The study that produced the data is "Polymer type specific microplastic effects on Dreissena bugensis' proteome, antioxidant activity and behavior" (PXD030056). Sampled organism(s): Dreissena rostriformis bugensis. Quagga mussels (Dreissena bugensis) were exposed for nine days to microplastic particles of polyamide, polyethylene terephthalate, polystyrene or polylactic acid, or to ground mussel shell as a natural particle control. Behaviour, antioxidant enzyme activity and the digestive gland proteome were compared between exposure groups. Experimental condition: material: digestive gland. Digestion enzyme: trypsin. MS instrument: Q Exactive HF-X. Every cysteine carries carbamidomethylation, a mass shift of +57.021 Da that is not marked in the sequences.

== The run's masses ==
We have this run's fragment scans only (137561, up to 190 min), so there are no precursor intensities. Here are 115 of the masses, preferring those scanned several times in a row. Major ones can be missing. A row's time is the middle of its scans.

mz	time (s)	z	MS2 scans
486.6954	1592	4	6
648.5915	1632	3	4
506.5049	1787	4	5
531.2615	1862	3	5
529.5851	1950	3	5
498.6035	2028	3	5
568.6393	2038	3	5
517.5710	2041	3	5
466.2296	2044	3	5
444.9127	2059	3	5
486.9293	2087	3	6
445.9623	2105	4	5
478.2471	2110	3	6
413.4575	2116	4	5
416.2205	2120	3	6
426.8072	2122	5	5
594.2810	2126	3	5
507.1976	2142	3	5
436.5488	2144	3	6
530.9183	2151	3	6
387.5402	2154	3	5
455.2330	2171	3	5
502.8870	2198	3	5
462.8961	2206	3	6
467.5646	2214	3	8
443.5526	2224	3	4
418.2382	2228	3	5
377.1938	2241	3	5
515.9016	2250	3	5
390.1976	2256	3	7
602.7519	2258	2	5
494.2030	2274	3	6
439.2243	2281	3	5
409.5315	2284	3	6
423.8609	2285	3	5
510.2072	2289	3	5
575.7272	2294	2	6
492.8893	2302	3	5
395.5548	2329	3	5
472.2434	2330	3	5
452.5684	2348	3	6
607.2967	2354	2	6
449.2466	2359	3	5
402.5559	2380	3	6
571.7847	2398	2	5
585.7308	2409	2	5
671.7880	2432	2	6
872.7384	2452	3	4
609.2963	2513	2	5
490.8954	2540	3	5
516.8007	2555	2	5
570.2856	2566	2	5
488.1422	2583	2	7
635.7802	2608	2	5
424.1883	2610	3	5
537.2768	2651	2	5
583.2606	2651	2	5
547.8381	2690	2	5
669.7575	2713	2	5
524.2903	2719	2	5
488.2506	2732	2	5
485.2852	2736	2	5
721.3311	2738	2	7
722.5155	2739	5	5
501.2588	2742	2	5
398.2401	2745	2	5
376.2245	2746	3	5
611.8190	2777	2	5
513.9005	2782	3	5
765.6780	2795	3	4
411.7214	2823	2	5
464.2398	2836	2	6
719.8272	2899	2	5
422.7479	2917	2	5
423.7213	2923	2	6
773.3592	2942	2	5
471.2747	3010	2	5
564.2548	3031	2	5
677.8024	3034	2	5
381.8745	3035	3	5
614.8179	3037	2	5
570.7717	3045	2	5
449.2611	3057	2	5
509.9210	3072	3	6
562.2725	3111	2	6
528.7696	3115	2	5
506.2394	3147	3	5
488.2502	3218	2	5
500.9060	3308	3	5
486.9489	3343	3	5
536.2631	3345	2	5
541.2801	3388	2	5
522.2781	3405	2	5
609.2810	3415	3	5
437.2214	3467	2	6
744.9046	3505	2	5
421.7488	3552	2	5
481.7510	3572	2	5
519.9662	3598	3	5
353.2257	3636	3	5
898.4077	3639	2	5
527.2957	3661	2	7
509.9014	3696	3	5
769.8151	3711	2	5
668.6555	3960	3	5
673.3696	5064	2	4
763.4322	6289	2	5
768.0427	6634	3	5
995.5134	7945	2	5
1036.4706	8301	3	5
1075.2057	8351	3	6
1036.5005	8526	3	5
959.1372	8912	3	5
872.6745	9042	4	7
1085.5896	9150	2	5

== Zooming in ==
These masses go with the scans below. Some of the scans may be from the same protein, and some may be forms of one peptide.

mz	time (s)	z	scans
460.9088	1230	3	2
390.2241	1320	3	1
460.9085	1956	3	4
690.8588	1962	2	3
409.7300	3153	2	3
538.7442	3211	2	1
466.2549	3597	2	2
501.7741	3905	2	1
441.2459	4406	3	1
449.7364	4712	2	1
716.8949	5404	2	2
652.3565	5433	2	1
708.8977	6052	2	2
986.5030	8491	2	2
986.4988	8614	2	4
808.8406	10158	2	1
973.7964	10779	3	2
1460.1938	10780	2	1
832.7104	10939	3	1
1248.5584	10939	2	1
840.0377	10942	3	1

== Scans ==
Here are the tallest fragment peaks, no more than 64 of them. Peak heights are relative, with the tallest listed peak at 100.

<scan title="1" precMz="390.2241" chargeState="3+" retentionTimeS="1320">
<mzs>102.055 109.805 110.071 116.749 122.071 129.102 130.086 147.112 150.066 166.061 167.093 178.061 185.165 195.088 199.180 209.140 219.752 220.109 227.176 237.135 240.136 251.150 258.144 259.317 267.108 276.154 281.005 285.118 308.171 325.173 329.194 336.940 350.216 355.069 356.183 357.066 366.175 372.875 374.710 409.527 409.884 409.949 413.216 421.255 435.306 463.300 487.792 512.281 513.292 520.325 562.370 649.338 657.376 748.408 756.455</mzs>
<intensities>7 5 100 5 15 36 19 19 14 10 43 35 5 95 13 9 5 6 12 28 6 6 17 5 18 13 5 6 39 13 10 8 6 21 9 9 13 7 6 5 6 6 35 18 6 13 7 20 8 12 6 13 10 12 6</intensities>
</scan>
Proposed peptide: GHLLVHVHEK 99%
From: Pyruvate carboxyltransferase domain-containing protein (DPMN_042806, A0A9D4CZA3, Dreissena polymorpha)
Identified fragments:
147.112 y1
276.154 y2
413.216 y3
512.281 y4
649.338 y5
325.173 y5^2
748.408 y6
374.710 y6^2
487.792 y8^2
195.088 b2
308.171 b3
421.255 b4
520.325 b5
657.376 b6
329.194 b6^2
756.455 b7
129.102 y1-H2O
130.086 y1-NH3
258.144 y2-H2O
167.093 a2
199.180 int. LL-CO
209.140 int. VH-CO
227.176 int. LL
237.135 int. VH
251.150 int. HL
267.108 int. HE
350.216 int. LVH
366.175 int. VHE
463.300 int. HLLV
102.055 immonium E
110.071 immonium H

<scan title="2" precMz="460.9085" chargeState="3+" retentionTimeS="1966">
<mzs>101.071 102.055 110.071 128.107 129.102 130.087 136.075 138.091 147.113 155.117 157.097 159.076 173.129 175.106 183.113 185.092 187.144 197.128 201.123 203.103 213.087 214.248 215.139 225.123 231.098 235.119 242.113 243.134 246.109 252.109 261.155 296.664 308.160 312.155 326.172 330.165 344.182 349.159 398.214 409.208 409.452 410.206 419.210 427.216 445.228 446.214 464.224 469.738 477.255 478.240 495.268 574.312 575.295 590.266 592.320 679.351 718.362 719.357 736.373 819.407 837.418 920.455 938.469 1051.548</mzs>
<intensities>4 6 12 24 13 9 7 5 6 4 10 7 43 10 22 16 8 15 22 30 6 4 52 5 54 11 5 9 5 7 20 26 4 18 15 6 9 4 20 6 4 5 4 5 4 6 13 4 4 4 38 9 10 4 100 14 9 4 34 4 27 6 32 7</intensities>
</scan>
Proposed peptide: VTEITTGSPPHNK 99%
From: Pyruvate carboxyltransferase domain-containing protein (DPMN_042806, A0A9D4CZA3, Dreissena polymorpha)
Identified fragments:
147.113 y1
261.155 y2
398.214 y3
495.268 y4
592.320 y5
296.664 y5^2
679.351 y6
736.373 y7
837.418 y8
419.210 y8^2
938.469 y9
469.738 y9^2
1051.548 y10
201.123 b2
330.165 b3
129.102 y1-H2O
130.087 y1-NH3
477.255 y4-H2O
478.240 y4-NH3
575.295 y5-NH3
718.362 y7-H2O
819.407 y8-H2O
410.206 y8-H2O^2
920.455 y9-H2O
183.113 b2-H2O
312.155 b3-H2O
173.129 a2
157.097 int. SP-CO
159.076 int. TG
175.106 int. TT-CO
185.092 int. SP
187.144 int. IT-CO
197.128 int. IT-H2O
203.103 int. TT
213.087 int. TE-H2O
215.139 int. IT
225.123 int. EI-H2O
231.098 int. TE
235.119 int. PH
242.113 int. GSP
243.134 int. EI
246.109 int. TGS
252.109 int. HN
326.172 int. TEI-H2O
344.182 int. TEI
349.159 int. PHN
445.228 int. TEIT
446.214 int. PPHN
102.055 immonium E
110.071 immonium H

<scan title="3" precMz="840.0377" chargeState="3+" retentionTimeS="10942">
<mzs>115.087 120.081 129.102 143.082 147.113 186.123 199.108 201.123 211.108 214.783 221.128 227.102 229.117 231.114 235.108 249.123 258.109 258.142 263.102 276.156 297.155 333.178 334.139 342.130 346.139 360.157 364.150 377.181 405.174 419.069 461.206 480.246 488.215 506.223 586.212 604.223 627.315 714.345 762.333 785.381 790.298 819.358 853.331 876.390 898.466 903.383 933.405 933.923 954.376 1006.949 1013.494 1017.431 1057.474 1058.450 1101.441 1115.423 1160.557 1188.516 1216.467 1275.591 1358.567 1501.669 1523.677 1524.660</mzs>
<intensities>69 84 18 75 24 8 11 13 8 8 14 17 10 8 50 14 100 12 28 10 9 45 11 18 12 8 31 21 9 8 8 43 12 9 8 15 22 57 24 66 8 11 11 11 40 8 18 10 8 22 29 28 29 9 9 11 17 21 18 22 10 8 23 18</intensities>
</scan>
Proposed peptide: AADFTFDLNPEDFDIASFFGEK with a sodium ion in place of a proton (+21.982 Da); the site is not settled 90%
From: Pyruvate carboxyltransferase domain-containing protein (DPMN_042806, A0A9D4CZA3, Dreissena polymorpha)
Identified fragments:
147.113 y1
276.156 y2
333.178 y3
480.246 y4
627.315 y5
714.345 y6
785.381 y7
898.466 y8
1013.494 y9
1160.557 y10
1275.591 y11
1523.677 y13
762.333 y13^2
819.358 y14^2
933.405 y16^2
1006.949 y17^2
1057.474 y18^2
1188.516 y20^2
143.082 b2
258.109 b3
405.174 b4
506.223 b5
1358.567 b12
129.102 y1-H2O
258.142 y2-H2O
488.215 b5-H2O
115.087 a2
377.181 a4
201.123 int. DL-CO
221.128 int. FT-CO
229.117 int. DL
231.114 int. FT-H2O
235.108 int. SF
249.123 int. FT
263.102 int. DF
334.139 int. ADF
346.139 int. DFT-H2O
364.150 int. DFT
120.081 immonium F

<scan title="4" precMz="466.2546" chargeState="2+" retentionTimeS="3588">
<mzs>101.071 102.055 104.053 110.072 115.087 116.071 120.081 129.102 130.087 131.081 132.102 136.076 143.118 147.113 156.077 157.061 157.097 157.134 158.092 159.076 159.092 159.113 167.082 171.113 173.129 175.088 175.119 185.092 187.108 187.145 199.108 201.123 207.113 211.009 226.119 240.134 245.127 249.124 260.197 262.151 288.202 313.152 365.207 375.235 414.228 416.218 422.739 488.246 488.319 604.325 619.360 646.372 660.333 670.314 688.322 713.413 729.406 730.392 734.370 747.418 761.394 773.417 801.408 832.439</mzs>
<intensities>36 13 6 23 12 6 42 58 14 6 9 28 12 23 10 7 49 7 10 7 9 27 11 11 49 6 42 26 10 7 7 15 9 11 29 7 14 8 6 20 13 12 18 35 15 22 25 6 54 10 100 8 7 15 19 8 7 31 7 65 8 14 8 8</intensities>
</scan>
Proposed peptide: SPQMILSR 80% or SPQMIISR 15%
The I/L forms fit the peaks equally well.
From: Pyruvate carboxyltransferase domain-containing protein (DPMN_042806, A0A9D4CZA3, Dreissena polymorpha)
Identified fragments for the first candidate:
175.119 y1
262.151 y2
375.235 y3
488.319 y4
619.360 y5
747.418 y6
422.739 y7^2
185.092 b2
313.152 b3
158.092 y1-NH3
245.127 y2-NH3
729.406 y6-H2O
730.392 y6-NH3
365.207 y6-H2O^2
414.228 y7-NH3^2
167.082 b2-H2O
157.097 a2
173.129 int. LS-CO
201.123 int. LS
226.119 int. PQ
101.071 immonium Q
104.053 immonium M

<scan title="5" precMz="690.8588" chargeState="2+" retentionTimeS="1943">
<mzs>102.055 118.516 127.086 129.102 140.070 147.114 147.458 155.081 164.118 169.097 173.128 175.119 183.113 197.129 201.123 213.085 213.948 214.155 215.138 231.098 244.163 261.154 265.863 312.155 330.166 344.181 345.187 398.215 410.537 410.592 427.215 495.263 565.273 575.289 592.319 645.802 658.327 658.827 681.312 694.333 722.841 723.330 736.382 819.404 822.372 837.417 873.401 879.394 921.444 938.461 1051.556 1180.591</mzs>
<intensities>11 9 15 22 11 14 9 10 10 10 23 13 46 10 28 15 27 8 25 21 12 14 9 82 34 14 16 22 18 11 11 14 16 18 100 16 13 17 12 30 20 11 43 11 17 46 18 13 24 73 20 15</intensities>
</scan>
The same neutral mass as scan 2, in a different charge state and at about the same time. The peaks in common include that scan's y2, y3, y4, y5, y7, y8, y9 and y10.
Proposed peptide: VTEITTGSPPHNK 99%
From: Pyruvate carboxyltransferase domain-containing protein (DPMN_042806, A0A9D4CZA3, Dreissena polymorpha)
Identified fragments:
147.114 y1
261.154 y2
398.215 y3
495.263 y4
592.319 y5
736.382 y7
837.417 y8
938.461 y9
1051.556 y10
1180.591 y11
201.123 b2
330.166 b3
129.102 y1-H2O
575.289 y5-NH3
819.404 y8-H2O
921.444 y9-NH3
183.113 b2-H2O
312.155 b3-H2O
173.128 a2
197.129 int. IT-H2O
213.085 int. TE-H2O
215.138 int. IT
231.098 int. TE
344.181 int. TEI
102.055 immonium E

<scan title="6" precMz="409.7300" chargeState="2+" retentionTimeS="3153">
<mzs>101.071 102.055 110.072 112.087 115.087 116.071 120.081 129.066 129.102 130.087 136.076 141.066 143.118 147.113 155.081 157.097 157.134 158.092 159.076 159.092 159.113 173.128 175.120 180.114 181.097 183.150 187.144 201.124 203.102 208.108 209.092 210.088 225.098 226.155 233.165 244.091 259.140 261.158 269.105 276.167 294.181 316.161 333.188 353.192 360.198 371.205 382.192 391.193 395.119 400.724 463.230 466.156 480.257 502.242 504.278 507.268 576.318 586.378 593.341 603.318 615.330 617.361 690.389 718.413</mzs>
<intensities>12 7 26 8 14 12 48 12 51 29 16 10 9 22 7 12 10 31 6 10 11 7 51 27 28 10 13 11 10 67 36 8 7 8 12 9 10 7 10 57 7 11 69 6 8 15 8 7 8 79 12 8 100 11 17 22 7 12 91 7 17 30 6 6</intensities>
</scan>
Proposed peptide: QPIFGTR 99%
From: Pyruvate carboxyltransferase domain-containing protein (DPMN_042806, A0A9D4CZA3, Dreissena polymorpha)
Identified fragments:
175.120 y1
276.167 y2
333.188 y3
480.257 y4
593.341 y5
690.389 y6
158.092 y1-NH3
259.140 y2-NH3
316.161 y3-NH3
463.230 y4-NH3
576.318 y5-NH3
208.108 b2-H2O
209.092 b2-NH3
101.071 a1
400.724 precursor-H2O^2
141.066 int. GT-H2O
159.076 int. GT
233.165 int. IF-CO
261.158 int. IF
112.087 immonium R-NH3
120.081 immonium F

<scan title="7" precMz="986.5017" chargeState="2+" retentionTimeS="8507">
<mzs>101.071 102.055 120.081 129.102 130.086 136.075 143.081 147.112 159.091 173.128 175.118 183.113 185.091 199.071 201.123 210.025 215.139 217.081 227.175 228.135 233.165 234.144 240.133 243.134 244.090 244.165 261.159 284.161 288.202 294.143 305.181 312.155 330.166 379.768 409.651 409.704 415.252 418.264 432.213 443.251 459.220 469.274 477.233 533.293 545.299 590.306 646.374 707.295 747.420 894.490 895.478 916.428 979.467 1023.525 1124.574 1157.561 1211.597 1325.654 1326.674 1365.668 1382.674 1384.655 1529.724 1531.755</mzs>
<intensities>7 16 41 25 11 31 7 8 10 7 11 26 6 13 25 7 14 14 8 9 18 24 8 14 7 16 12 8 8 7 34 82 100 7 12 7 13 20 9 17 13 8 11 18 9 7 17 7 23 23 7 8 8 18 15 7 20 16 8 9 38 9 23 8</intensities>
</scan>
Proposed peptide: LSELFGNSSEFTLEIASK 99%
From: Pyruvate carboxyltransferase domain-containing protein (DPMN_042806, A0A9D4CZA3, Dreissena polymorpha)
Identified fragments:
147.112 y1
234.144 y2
305.181 y3
418.264 y4
1124.574 y10
1325.654 y12
1382.674 y13
201.123 b2
330.166 b3
443.251 b4
129.102 y1-H2O
130.086 y1-NH3
183.113 b2-H2O
312.155 b3-H2O
173.128 a2
415.252 a4
199.071 int. SE-H2O
215.139 int. TL
217.081 int. SE
233.165 int. LF-CO
243.134 int. EL
261.159 int. LF
477.233 int. SELF
102.055 immonium E
120.081 immonium F

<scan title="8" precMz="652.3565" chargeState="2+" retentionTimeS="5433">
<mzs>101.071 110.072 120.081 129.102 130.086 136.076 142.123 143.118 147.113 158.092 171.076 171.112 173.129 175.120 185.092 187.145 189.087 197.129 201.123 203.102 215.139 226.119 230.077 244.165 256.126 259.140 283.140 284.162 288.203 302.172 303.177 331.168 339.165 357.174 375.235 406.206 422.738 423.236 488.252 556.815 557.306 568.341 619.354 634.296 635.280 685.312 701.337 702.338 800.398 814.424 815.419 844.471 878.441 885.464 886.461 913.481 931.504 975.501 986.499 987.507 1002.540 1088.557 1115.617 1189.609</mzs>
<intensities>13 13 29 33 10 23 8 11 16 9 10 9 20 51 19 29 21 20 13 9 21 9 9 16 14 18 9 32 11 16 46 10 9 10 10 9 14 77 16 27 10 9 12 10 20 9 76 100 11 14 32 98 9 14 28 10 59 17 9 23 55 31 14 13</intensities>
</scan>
Proposed peptide: TSLASPQMILSR 98%
From: Pyruvate carboxyltransferase domain-containing protein (DPMN_042806, A0A9D4CZA3, Dreissena polymorpha)
Identified fragments:
175.120 y1
375.235 y3
619.354 y5
844.471 y7
422.738 y7^2
931.504 y8
1002.540 y9
1115.617 y10
189.087 b2
302.172 b3
158.092 y1-NH3
913.481 y8-H2O
171.076 b2-H2O
284.162 b3-H2O
101.071 immonium Q

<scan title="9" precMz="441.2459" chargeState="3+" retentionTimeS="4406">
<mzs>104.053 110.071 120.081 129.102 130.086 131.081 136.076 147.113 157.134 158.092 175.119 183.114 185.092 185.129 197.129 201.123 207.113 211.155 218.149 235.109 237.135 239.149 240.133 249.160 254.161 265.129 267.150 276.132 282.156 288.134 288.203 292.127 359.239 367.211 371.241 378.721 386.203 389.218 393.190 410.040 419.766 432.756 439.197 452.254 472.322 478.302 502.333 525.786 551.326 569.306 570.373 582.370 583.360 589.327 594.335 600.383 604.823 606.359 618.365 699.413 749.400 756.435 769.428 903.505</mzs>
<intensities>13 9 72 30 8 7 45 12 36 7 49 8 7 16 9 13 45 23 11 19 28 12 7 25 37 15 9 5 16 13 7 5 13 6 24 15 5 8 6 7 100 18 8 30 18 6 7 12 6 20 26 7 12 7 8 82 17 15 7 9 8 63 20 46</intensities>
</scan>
Proposed peptide: IASFFGEKAPVR 70% or LASFFGEKAPVR 30%
The I/L forms fit the peaks equally well.
From: Pyruvate carboxyltransferase domain-containing protein (DPMN_042806, A0A9D4CZA3, Dreissena polymorpha)
Identified fragments for the first candidate:
175.119 y1
371.241 y3
570.373 y5
699.413 y6
756.435 y7
378.721 y7^2
903.505 y8
452.254 y8^2
525.786 y9^2
569.306 y10^2
604.823 y11^2
185.129 b2
158.092 y1-NH3
157.134 a2
386.203 int. GEKA
439.197 int. SFFG
120.081 immonium F

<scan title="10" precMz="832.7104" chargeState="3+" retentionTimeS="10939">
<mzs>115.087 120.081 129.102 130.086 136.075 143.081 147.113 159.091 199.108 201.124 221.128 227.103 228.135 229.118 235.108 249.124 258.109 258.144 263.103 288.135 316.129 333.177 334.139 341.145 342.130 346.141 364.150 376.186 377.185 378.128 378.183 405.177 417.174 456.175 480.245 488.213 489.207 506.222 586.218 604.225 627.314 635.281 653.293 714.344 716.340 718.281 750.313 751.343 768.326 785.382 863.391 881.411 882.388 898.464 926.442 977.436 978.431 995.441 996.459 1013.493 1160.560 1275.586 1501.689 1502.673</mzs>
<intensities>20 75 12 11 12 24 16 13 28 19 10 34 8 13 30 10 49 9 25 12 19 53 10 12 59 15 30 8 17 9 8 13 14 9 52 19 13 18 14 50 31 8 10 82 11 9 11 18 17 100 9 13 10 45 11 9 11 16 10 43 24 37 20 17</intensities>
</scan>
Relative to scan 3, the neutral mass is about 21.98 Da lighter. Recurring here: scan 3's y4, y5, y6, y7, y8, y9, y10 and y11. Moved by the same mass, divided by the ion's charge: that scan's y13 to 1501.689, y13^2 to 751.343.
Proposed peptide: AADFTFDLNPEDFDIASFFGEK 99%
From: Pyruvate carboxyltransferase domain-containing protein (DPMN_042806, A0A9D4CZA3, Dreissena polymorpha)
Identified fragments:
147.113 y1
333.177 y3
480.245 y4
627.314 y5
714.344 y6
785.382 y7
898.464 y8
1013.493 y9
1160.560 y10
1275.586 y11
1501.689 y13
751.343 y13^2
143.081 b2
258.109 b3
405.177 b4
506.222 b5
653.293 b6
768.326 b7
881.411 b8
995.441 b9
129.102 y1-H2O
130.086 y1-NH3
258.144 y2-H2O
996.459 y9-NH3
488.213 b5-H2O
635.281 b6-H2O
750.313 b7-H2O
863.391 b8-H2O
977.436 b9-H2O
978.431 b9-NH3
115.087 a2
377.185 a4
199.108 int. PE-CO
201.124 int. DL-CO
221.128 int. FT-CO
227.103 int. PE
228.135 int. LN
229.118 int. DL
235.108 int. SF
249.124 int. FT
263.103 int. DF
334.139 int. ADF
341.145 int. NPE
342.130 int. PED
346.141 int. DFT-H2O
364.150 int. DFT
376.186 int. FDL
378.128 int. DFD
456.175 int. NPED
604.225 int. PEDFD
120.081 immonium F

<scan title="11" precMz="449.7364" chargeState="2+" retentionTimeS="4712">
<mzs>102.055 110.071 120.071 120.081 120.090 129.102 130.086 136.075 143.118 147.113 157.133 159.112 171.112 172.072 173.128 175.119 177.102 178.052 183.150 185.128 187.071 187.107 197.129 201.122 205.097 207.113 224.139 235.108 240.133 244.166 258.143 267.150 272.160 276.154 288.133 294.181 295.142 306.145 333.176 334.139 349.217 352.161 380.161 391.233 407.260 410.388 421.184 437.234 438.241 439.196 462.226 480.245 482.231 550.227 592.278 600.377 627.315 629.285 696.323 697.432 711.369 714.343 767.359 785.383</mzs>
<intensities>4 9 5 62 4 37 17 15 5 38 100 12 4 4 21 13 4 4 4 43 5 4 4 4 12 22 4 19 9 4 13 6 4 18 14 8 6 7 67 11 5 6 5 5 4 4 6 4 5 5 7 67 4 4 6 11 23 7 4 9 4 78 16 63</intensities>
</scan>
Compared with scan 10, this peptide measures about 1597.65 Da lighter. Recurring here: scan 10's y1, y3, y4, y5, y6 and y7.
Proposed peptide: IASFFGEK 70% or LASFFGEK 30%
The I/L forms fit the peaks equally well.
From: Pyruvate carboxyltransferase domain-containing protein (DPMN_042806, A0A9D4CZA3, Dreissena polymorpha)
Identified fragments for the first candidate:
147.113 y1
276.154 y2
333.176 y3
480.245 y4
627.315 y5
714.343 y6
785.383 y7
185.128 b2
272.160 b3
129.102 y1-H2O
130.086 y1-NH3
258.143 y2-H2O
157.133 a2
244.166 a3
177.102 int. FG-CO
187.071 int. GE
205.097 int. FG
207.113 int. SF-CO
235.108 int. SF
267.150 int. FF-CO
288.133 int. ASF-H2O
295.142 int. FF
306.145 int. ASF
334.139 int. FGE
439.196 int. SFFG
102.055 immonium E
120.081 immonium F

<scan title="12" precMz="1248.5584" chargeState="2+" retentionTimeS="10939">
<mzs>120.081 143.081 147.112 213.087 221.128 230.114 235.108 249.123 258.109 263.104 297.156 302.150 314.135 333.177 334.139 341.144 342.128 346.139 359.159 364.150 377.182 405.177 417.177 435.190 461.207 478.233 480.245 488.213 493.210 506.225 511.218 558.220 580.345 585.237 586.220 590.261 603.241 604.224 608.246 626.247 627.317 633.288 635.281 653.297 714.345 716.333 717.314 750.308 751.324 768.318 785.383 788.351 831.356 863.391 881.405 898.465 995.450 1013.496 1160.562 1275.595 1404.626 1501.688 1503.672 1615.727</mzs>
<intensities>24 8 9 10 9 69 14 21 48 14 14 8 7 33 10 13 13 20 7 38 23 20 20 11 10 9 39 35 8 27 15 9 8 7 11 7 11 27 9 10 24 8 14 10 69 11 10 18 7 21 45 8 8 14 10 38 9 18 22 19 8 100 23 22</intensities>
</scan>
Same neutral mass as scan 10, in a different charge state and at about the same time. Shared peaks include that scan's y5, y6, y7, y8, y9, y10, y11 and y13.
Proposed peptide: AADFTFDLNPEDFDIASFFGEK 99%
From: Pyruvate carboxyltransferase domain-containing protein (DPMN_042806, A0A9D4CZA3, Dreissena polymorpha)
Identified fragments:
147.112 y1
333.177 y3
480.245 y4
627.317 y5
714.345 y6
785.383 y7
898.465 y8
1013.496 y9
1160.562 y10
1275.595 y11
1404.626 y12
1501.688 y13
1615.727 y14
143.081 b2
258.109 b3
405.177 b4
506.225 b5
653.297 b6
768.318 b7
881.405 b8
995.450 b9
488.213 b5-H2O
635.281 b6-H2O
750.308 b7-H2O
863.391 b8-H2O
230.114 a3
377.182 a4
478.233 a5
221.128 int. FT-CO
235.108 int. SF
249.123 int. FT
263.104 int. DF
334.139 int. ADF
341.144 int. NPE
342.128 int. PED
346.139 int. DFT-H2O
364.150 int. DFT
435.190 int. ADFT
511.218 int. DFTF
604.224 int. PEDFD
717.314 int. PEDFDI
120.081 immonium F

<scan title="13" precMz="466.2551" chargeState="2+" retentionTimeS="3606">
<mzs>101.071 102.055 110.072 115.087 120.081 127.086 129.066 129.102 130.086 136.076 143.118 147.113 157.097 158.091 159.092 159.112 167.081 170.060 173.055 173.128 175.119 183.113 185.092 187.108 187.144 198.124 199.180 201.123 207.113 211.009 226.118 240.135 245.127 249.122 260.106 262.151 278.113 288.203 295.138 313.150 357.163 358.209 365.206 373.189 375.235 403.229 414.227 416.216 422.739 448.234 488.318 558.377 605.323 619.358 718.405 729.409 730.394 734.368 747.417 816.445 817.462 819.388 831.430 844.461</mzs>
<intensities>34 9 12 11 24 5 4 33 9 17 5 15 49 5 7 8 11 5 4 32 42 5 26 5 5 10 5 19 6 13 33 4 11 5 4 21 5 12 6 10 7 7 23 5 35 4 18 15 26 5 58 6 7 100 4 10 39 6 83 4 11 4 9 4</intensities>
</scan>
Against scan 8, the neutral mass is about 372.20 Da lighter. The peaks in common include scan 8's y1, y3, y5 and y7^2.
Proposed peptide: SPQMILSR 80% or SPQMIISR 15%
The I/L forms fit the peaks equally well.
From: Pyruvate carboxyltransferase domain-containing protein (DPMN_042806, A0A9D4CZA3, Dreissena polymorpha)
Identified fragments for the first candidate:
175.119 y1
262.151 y2
375.235 y3
488.318 y4
619.358 y5
747.417 y6
422.739 y7^2
185.092 b2
313.150 b3
158.091 y1-NH3
245.127 y2-NH3
358.209 y3-NH3
729.409 y6-H2O
730.394 y6-NH3
365.206 y6-H2O^2
414.227 y7-NH3^2
167.081 b2-H2O
295.138 b3-H2O
157.097 a2
173.128 int. LS-CO
183.113 int. LS-H2O
198.124 int. PQ-CO
201.123 int. LS
226.118 int. PQ
260.106 int. QM
373.189 int. QMI
101.071 immonium Q

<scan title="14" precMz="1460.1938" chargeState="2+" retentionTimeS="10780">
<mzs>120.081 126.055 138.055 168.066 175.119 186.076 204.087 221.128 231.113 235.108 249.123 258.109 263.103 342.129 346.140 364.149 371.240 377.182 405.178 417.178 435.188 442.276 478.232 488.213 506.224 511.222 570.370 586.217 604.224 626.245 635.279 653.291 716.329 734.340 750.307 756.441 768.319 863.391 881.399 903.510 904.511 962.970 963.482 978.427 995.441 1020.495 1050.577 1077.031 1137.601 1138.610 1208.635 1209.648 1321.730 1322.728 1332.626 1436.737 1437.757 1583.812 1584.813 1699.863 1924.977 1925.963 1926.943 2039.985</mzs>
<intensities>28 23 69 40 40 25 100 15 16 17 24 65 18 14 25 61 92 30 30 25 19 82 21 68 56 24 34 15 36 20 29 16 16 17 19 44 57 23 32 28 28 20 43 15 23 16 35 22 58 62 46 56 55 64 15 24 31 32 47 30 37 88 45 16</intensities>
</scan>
Compared with scan 10, this peptide measures about 423.26 Da heavier. Recurring here: scan 10's b3, b4, b5, b6, b7, b8 and b9. Shifted by that mass: scan 10's y1 to 570.370 (y5 here), y3 to 756.441 (y7 here), y4 to 903.510 (y8 here), y5 to 1050.577 (y9 here), y6 to 1137.601 (y10 here).
Proposed peptide: AADFTFDLNPEDFDIASFFGEKAPVR 99%
From: Pyruvate carboxyltransferase domain-containing protein (DPMN_042806, A0A9D4CZA3, Dreissena polymorpha)
Identified fragments:
175.119 y1
371.240 y3
442.276 y4
570.370 y5
756.441 y7
903.510 y8
1050.577 y9
1137.601 y10
1208.635 y11
1321.730 y12
1436.737 y13
1583.812 y14
1924.977 y17
962.970 y17^2
258.109 b3
405.178 b4
506.224 b5
653.291 b6
768.319 b7
881.399 b8
995.441 b9
488.213 b5-H2O
635.279 b6-H2O
750.307 b7-H2O
863.391 b8-H2O
978.427 b9-NH3
377.182 a4
478.232 a5
221.128 int. FT-CO
231.113 int. FT-H2O
235.108 int. SF
249.123 int. FT
263.103 int. DF
342.129 int. PED
346.140 int. DFT-H2O
364.149 int. DFT
435.188 int. ADFT
604.224 int. PEDFD
120.081 immonium F
904.511 y8 M+1
1138.610 y10 M+1
1209.648 y11 M+1
1322.728 y12 M+1
1584.813 y14 M+1

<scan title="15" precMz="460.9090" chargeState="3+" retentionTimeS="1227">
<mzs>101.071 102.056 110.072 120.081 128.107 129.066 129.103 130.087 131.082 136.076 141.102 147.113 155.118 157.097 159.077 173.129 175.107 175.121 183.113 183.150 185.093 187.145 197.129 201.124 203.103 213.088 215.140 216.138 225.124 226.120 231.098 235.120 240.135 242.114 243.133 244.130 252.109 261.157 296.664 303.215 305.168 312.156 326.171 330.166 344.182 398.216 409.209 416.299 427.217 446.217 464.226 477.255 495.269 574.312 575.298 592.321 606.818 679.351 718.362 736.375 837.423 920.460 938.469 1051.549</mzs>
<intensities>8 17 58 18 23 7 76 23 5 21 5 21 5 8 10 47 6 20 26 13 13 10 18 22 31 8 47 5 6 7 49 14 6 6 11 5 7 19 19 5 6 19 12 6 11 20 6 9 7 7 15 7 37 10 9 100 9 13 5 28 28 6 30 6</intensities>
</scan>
The same precursor as scan 2, but 12 min earlier. The peaks in common include that scan's y4, y5, y5^2, y6, y7, y8, y9 and y10.
Proposed peptide: VTEITTGSPPHNK 99%
From: Pyruvate carboxyltransferase domain-containing protein (DPMN_042806, A0A9D4CZA3, Dreissena polymorpha)
Identified fragments:
147.113 y1
261.157 y2
131.082 y2^2
398.216 y3
495.269 y4
592.321 y5
296.664 y5^2
679.351 y6
736.375 y7
837.423 y8
938.469 y9
1051.549 y10
201.124 b2
330.166 b3
129.103 y1-H2O
130.087 y1-NH3
244.130 y2-NH3
477.255 y4-H2O
575.298 y5-NH3
718.362 y7-H2O
920.460 y9-H2O
183.113 b2-H2O
312.156 b3-H2O
173.129 a2
157.097 int. SP-CO
159.077 int. TG
175.107 int. TT-CO
185.093 int. SP
187.145 int. IT-CO
197.129 int. IT-H2O
203.103 int. TT
213.088 int. TE-H2O
215.140 int. IT
225.124 int. EI-H2O
231.098 int. TE
235.120 int. PH
242.114 int. GSP
243.133 int. EI
252.109 int. HN
326.171 int. TEI-H2O
344.182 int. TEI
446.217 int. PPHN
102.056 immonium E
110.072 immonium H

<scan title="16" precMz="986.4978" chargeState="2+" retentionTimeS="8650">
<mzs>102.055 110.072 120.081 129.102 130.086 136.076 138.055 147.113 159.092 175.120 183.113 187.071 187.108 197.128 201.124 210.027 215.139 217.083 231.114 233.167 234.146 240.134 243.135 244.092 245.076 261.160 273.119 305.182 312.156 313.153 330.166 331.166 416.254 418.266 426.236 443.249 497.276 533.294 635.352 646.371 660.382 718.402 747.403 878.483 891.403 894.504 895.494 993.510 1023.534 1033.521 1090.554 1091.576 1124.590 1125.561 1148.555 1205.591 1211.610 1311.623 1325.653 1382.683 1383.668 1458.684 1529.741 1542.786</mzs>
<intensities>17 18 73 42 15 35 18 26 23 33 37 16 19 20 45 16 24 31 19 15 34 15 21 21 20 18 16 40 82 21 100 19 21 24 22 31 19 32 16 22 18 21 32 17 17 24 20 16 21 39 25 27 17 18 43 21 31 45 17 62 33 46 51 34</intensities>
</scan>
Same precursor as scan 7, but 2 min later. The peaks in common include scan 7's b4, y1, y2, y3, y4, y10, y12 and y13.
Proposed peptide: LSELFGNSSEFTLEIASK 99%
From: Pyruvate carboxyltransferase domain-containing protein (DPMN_042806, A0A9D4CZA3, Dreissena polymorpha)
Identified fragments:
147.113 y1
234.146 y2
305.182 y3
418.266 y4
660.382 y6
1124.590 y10
1211.610 y11
1325.653 y12
1382.683 y13
1529.741 y14
201.124 b2
330.166 b3
443.249 b4
129.102 y1-H2O
130.086 y1-NH3
183.113 b2-H2O
312.156 b3-H2O
102.055 immonium E
120.081 immonium F

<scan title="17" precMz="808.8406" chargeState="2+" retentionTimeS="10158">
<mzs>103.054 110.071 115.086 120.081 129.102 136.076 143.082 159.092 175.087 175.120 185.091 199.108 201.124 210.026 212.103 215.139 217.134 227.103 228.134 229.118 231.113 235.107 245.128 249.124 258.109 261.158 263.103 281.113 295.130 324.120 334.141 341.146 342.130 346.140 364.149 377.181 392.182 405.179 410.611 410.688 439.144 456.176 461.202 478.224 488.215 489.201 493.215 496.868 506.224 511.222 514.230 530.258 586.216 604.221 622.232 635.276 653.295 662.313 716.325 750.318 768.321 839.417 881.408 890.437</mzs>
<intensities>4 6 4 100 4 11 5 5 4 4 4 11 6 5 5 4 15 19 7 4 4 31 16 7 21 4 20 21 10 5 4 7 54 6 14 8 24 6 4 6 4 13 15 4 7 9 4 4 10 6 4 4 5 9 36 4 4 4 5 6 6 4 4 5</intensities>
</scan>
Compared with scan 12, this peptide measures about 879.44 Da lighter. Recurring here: that scan's b2, b3, b4, b5, b6, b7 and b8.
Proposed peptide: AADFTFDLNPEDFD 99%
From: Pyruvate carboxyltransferase domain-containing protein (DPMN_042806, A0A9D4CZA3, Dreissena polymorpha)
Identified fragments:
281.113 y2
622.232 y5
143.082 b2
258.109 b3
405.179 b4
506.224 b5
653.295 b6
768.321 b7
881.408 b8
263.103 y2-H2O
604.221 y5-H2O
488.215 b5-H2O
635.276 b6-H2O
750.318 b7-H2O
115.086 a2
377.181 a4
324.120 int. PED-H2O
334.141 int. ADF
341.146 int. NPE
342.130 int. PED
346.140 int. DFT-H2O
364.149 int. DFT
456.176 int. NPED
489.201 int. PEDF
511.222 int. DFTF
120.081 immonium F

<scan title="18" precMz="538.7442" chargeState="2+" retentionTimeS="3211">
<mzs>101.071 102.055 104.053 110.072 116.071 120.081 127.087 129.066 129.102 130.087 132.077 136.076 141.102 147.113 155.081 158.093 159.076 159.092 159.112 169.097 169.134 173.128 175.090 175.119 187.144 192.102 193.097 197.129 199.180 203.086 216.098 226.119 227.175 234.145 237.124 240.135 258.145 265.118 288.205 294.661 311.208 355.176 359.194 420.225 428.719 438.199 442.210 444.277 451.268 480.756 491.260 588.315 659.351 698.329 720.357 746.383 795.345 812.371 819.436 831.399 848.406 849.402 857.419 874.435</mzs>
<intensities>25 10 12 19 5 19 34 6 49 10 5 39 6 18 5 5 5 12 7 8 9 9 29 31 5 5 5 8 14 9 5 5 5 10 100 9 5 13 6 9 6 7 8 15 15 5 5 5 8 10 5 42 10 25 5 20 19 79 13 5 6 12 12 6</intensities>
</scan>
Proposed peptide: TYNCSYLR 99%
From: Pyruvate carboxyltransferase domain-containing protein (DPMN_042806, A0A9D4CZA3, Dreissena polymorpha)
Identified fragments:
175.119 y1
288.205 y2
451.268 y3
698.329 y5
812.371 y6
265.118 b2
158.093 y1-NH3
795.345 y6-NH3
237.124 a2
136.076 immonium Y
Likely interfering peptide: AMQSAPAWSK (2+, m/z 538.77): y1 147.113, b2 203.086, y2 234.145, y3 420.225, y4 491.260, y5 588.315, y6 659.351, y7 746.383

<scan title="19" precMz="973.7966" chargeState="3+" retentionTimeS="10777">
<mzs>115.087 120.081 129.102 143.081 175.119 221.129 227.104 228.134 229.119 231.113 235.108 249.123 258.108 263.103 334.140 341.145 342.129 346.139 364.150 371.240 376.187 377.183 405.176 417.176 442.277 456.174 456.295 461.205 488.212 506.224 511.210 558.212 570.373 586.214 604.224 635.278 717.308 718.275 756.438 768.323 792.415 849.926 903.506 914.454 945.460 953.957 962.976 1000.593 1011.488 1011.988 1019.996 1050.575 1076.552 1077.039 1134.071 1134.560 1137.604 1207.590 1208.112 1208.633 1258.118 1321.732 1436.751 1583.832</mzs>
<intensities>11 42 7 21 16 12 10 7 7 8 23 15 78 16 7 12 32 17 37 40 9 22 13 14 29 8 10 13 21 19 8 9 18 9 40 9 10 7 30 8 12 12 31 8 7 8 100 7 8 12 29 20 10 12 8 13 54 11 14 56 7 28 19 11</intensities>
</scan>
The same neutral mass as scan 14, at another charge and at about the same time. Shared peaks include scan 14's y8, y9, y10, y11, y12, y13, y14 and y17^2.
Proposed peptide: AADFTFDLNPEDFDIASFFGEKAPVR 99%
From: Pyruvate carboxyltransferase domain-containing protein (DPMN_042806, A0A9D4CZA3, Dreissena polymorpha)
Identified fragments:
175.119 y1
371.240 y3
442.277 y4
570.373 y5
756.438 y7
903.506 y8
1050.575 y9
1137.604 y10
1208.633 y11
1321.732 y12
1436.751 y13
1583.832 y14
792.415 y14^2
849.926 y15^2
914.454 y16^2
962.976 y17^2
1019.996 y18^2
1076.552 y19^2
1207.590 y21^2
1258.118 y22^2
143.081 b2
258.108 b3
405.176 b4
506.224 b5
768.323 b7
1011.488 y18-NH3^2
488.212 b5-H2O
635.278 b6-H2O
115.087 a2
377.183 a4
221.129 int. FT-CO
227.104 int. PE
228.134 int. LN
229.119 int. DL
231.113 int. FT-H2O
235.108 int. SF
249.123 int. FT
263.103 int. DF
334.140 int. ADF
341.145 int. NPE
342.129 int. PED
346.139 int. DFT-H2O
364.150 int. DFT
376.187 int. FDL
456.174 int. NPED
604.224 int. PEDFD
717.308 int. PEDFDI
120.081 immonium F
1011.988 y18-NH3^2 M+1

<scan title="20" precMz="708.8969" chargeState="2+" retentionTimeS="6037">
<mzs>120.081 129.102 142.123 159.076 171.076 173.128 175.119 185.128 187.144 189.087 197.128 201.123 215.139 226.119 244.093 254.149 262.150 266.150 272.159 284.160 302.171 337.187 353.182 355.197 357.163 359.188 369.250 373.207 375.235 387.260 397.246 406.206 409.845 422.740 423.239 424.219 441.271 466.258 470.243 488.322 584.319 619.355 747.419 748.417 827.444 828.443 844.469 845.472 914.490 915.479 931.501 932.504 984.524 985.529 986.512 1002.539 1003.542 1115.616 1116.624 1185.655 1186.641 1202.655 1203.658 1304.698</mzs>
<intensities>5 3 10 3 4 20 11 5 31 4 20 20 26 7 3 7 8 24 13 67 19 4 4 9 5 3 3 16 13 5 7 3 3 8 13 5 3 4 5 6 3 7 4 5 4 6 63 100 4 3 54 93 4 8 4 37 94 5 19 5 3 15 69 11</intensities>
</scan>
Relative to scan 8, this peptide measures about 113.08 Da heavier. Recurring here: that scan's y1, y3, y5, y7, y7^2, y8, y9 and y10. Moved by the same mass: scan 8's b2 to 302.171 (b3 here).
Proposed peptide: ITSLASPQMILSR 99%
From: Pyruvate carboxyltransferase domain-containing protein (DPMN_042806, A0A9D4CZA3, Dreissena polymorpha)
Identified fragments:
175.119 y1
262.150 y2
375.235 y3
488.322 y4
619.355 y5
747.419 y6
844.469 y7
422.740 y7^2
931.501 y8
466.258 y8^2
1002.539 y9
1115.616 y10
1202.655 y11
215.139 b2
302.171 b3
827.444 y7-NH3
984.524 y9-H2O
197.128 b2-H2O
284.160 b3-H2O
397.246 b4-H2O
187.144 a2
159.076 int. AS
171.076 int. TS-H2O
173.128 int. SL-CO
185.128 int. LA
189.087 int. TS
201.123 int. SL
226.119 int. PQ
254.149 int. SLA-H2O
272.159 int. SLA
373.207 int. TSLA
470.243 int. PQMI

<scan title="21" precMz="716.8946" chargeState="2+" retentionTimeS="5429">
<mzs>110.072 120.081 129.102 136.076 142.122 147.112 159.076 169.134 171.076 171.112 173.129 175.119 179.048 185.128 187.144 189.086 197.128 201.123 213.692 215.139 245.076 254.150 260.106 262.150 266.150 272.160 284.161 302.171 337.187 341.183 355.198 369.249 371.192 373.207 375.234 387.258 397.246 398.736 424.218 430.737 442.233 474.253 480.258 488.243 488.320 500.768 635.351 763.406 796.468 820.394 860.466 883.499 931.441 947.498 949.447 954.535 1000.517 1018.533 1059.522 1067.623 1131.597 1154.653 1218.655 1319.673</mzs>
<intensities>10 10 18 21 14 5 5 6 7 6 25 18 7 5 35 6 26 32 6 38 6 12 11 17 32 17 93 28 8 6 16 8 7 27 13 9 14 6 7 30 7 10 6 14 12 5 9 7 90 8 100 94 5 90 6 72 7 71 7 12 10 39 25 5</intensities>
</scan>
Relative to scan 20, the neutral mass is about 16.00 Da heavier. Recurring here: that scan's b2, b3, y1, y2, y3 and y4. Shifted by that mass, divided by the ion's charge: that scan's y5 to 635.351, y6 to 763.406, y7 to 860.466, y7^2 to 430.737, y8 to 947.498.
Proposed peptide: ITSLASPQM(ox)ILSR 99%
From: Pyruvate carboxyltransferase domain-containing protein (DPMN_042806, A0A9D4CZA3, Dreissena polymorpha)
Identified fragments:
175.119 y1
262.150 y2
375.234 y3
488.320 y4
635.351 y5
763.406 y6
860.466 y7
430.737 y7^2
947.498 y8
474.253 y8^2
1018.533 y9
1218.655 y11
215.139 b2
302.171 b3
373.207 y6-H2O^2
796.468 y7-CH4SO
398.736 y7-CH4SO^2
883.499 y8-CH4SO
954.535 y9-CH4SO
1000.517 y9-H2O
500.768 y9-H2O^2
1067.623 y10-CH4SO
1154.653 y11-CH4SO
197.128 b2-H2O
284.161 b3-H2O
397.246 b4-H2O
187.144 a2
159.076 int. AS
171.076 int. TS-H2O
173.129 int. SL-CO
185.128 int. LA
189.086 int. TS
201.123 int. SL
254.150 int. SLA-H2O
272.160 int. SLA

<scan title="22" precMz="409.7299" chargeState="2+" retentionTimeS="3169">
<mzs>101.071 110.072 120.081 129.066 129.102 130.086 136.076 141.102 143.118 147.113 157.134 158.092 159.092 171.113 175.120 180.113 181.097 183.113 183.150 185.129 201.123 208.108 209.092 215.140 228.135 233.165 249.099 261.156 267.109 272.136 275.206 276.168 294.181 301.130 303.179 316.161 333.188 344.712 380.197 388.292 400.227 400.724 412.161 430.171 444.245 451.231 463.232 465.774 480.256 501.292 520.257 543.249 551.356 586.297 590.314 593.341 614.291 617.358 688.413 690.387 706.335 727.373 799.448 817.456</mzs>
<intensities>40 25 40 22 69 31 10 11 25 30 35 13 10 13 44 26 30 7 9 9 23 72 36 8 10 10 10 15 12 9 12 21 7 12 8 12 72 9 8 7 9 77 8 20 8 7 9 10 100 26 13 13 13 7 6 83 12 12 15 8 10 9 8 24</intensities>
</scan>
Same precursor as scan 6 and at about the same time. Shared peaks include scan 6's y1, y2, y3, y4, y5 and y6.
Proposed peptide: QPIFGTR 99%
From: Pyruvate carboxyltransferase domain-containing protein (DPMN_042806, A0A9D4CZA3, Dreissena polymorpha)
Identified fragments:
175.120 y1
276.168 y2
333.188 y3
480.256 y4
593.341 y5
690.387 y6
158.092 y1-NH3
316.161 y3-NH3
463.232 y4-NH3
208.108 b2-H2O
209.092 b2-NH3
101.071 a1
400.724 precursor-H2O^2
120.081 immonium F

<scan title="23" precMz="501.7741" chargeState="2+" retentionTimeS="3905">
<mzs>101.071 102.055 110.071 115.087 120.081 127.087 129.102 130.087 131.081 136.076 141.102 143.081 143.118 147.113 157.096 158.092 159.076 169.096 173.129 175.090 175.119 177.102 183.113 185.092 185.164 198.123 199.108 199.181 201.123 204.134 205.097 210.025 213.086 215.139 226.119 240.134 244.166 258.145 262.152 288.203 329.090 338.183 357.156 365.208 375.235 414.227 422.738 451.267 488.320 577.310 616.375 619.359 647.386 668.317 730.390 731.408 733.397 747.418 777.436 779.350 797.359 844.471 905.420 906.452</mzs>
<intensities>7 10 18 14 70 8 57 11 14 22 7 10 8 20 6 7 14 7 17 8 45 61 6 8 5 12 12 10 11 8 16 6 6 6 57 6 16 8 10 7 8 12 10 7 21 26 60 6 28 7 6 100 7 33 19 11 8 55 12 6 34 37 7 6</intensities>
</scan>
Relative to scan 8, this peptide measures about 301.16 Da lighter. Recurring here: that scan's y1, y3, y5, y7 and y7^2.
Proposed peptide: ASPQMILSR 80% or ASPQMIISR 15%
The I/L forms fit the peaks equally well.
From: Pyruvate carboxyltransferase domain-containing protein (DPMN_042806, A0A9D4CZA3, Dreissena polymorpha)
Identified fragments for the first candidate:
175.119 y1
262.152 y2
375.235 y3
488.320 y4
619.359 y5
747.418 y6
844.471 y7
422.738 y7^2
159.076 b2
158.092 y1-NH3
730.390 y6-NH3
365.208 y6-H2O^2
414.227 y7-NH3^2
131.081 a2
101.071 immonium Q

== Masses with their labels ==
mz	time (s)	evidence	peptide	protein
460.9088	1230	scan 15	VTEITTGSPPHNK	Pyruvate carboxyltransferase domain-containing protein (A0A9D4CZA3)
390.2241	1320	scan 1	GHLLVHVHEK	Pyruvate carboxyltransferase domain-containing protein (A0A9D4CZA3)
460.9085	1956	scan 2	VTEITTGSPPHNK	Pyruvate carboxyltransferase domain-containing protein (A0A9D4CZA3)
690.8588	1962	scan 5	VTEITTGSPPHNK	Pyruvate carboxyltransferase domain-containing protein (A0A9D4CZA3)
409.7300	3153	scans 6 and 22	QPIFGTR	Pyruvate carboxyltransferase domain-containing protein (A0A9D4CZA3)
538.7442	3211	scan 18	TYNCSYLR	Pyruvate carboxyltransferase domain-containing protein (A0A9D4CZA3)
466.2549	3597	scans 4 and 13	SPQMILSR (I or L uncertain)	Pyruvate carboxyltransferase domain-containing protein (A0A9D4CZA3)
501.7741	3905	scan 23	ASPQMILSR (I or L uncertain)	Pyruvate carboxyltransferase domain-containing protein (A0A9D4CZA3)
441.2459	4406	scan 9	IASFFGEKAPVR (I or L uncertain)	Pyruvate carboxyltransferase domain-containing protein (A0A9D4CZA3)
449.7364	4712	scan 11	IASFFGEK (I or L uncertain)	Pyruvate carboxyltransferase domain-containing protein (A0A9D4CZA3)
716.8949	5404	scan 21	ITSLASPQM(ox)ILSR	Pyruvate carboxyltransferase domain-containing protein (A0A9D4CZA3)
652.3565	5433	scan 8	TSLASPQMILSR	Pyruvate carboxyltransferase domain-containing protein (A0A9D4CZA3)
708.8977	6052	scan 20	ITSLASPQMILSR	Pyruvate carboxyltransferase domain-containing protein (A0A9D4CZA3)
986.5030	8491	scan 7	LSELFGNSSEFTLEIASK	Pyruvate carboxyltransferase domain-containing protein (A0A9D4CZA3)
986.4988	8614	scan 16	LSELFGNSSEFTLEIASK	Pyruvate carboxyltransferase domain-containing protein (A0A9D4CZA3)
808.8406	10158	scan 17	AADFTFDLNPEDFD	Pyruvate carboxyltransferase domain-containing protein (A0A9D4CZA3)
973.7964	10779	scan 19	AADFTFDLNPEDFDIASFFGEKAPVR	Pyruvate carboxyltransferase domain-containing protein (A0A9D4CZA3)
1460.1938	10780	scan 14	AADFTFDLNPEDFDIASFFGEKAPVR	Pyruvate carboxyltransferase domain-containing protein (A0A9D4CZA3)
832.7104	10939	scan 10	AADFTFDLNPEDFDIASFFGEK	Pyruvate carboxyltransferase domain-containing protein (A0A9D4CZA3)
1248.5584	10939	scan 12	AADFTFDLNPEDFDIASFFGEK	Pyruvate carboxyltransferase domain-containing protein (A0A9D4CZA3)
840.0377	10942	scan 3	AADFTFDLNPEDFDIASFFGEK + a sodium ion in place of a proton (+21.982 Da) (site open)	Pyruvate carboxyltransferase domain-containing protein (A0A9D4CZA3)

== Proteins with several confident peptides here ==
- Scans 1, 2, 3, 4, 5, 6, 7, 8, 9, 10, 11, 12, 13, 14, 15, 16, 17, 18, 19, 20, 21, 22 and 23: 14 peptides of Pyruvate carboxyltransferase domain-containing protein (DPMN_042806, A0A9D4CZA3, Dreissena polymorpha). These scans cover residues 242-251, 304-311 and 317-393 of its 438 residues.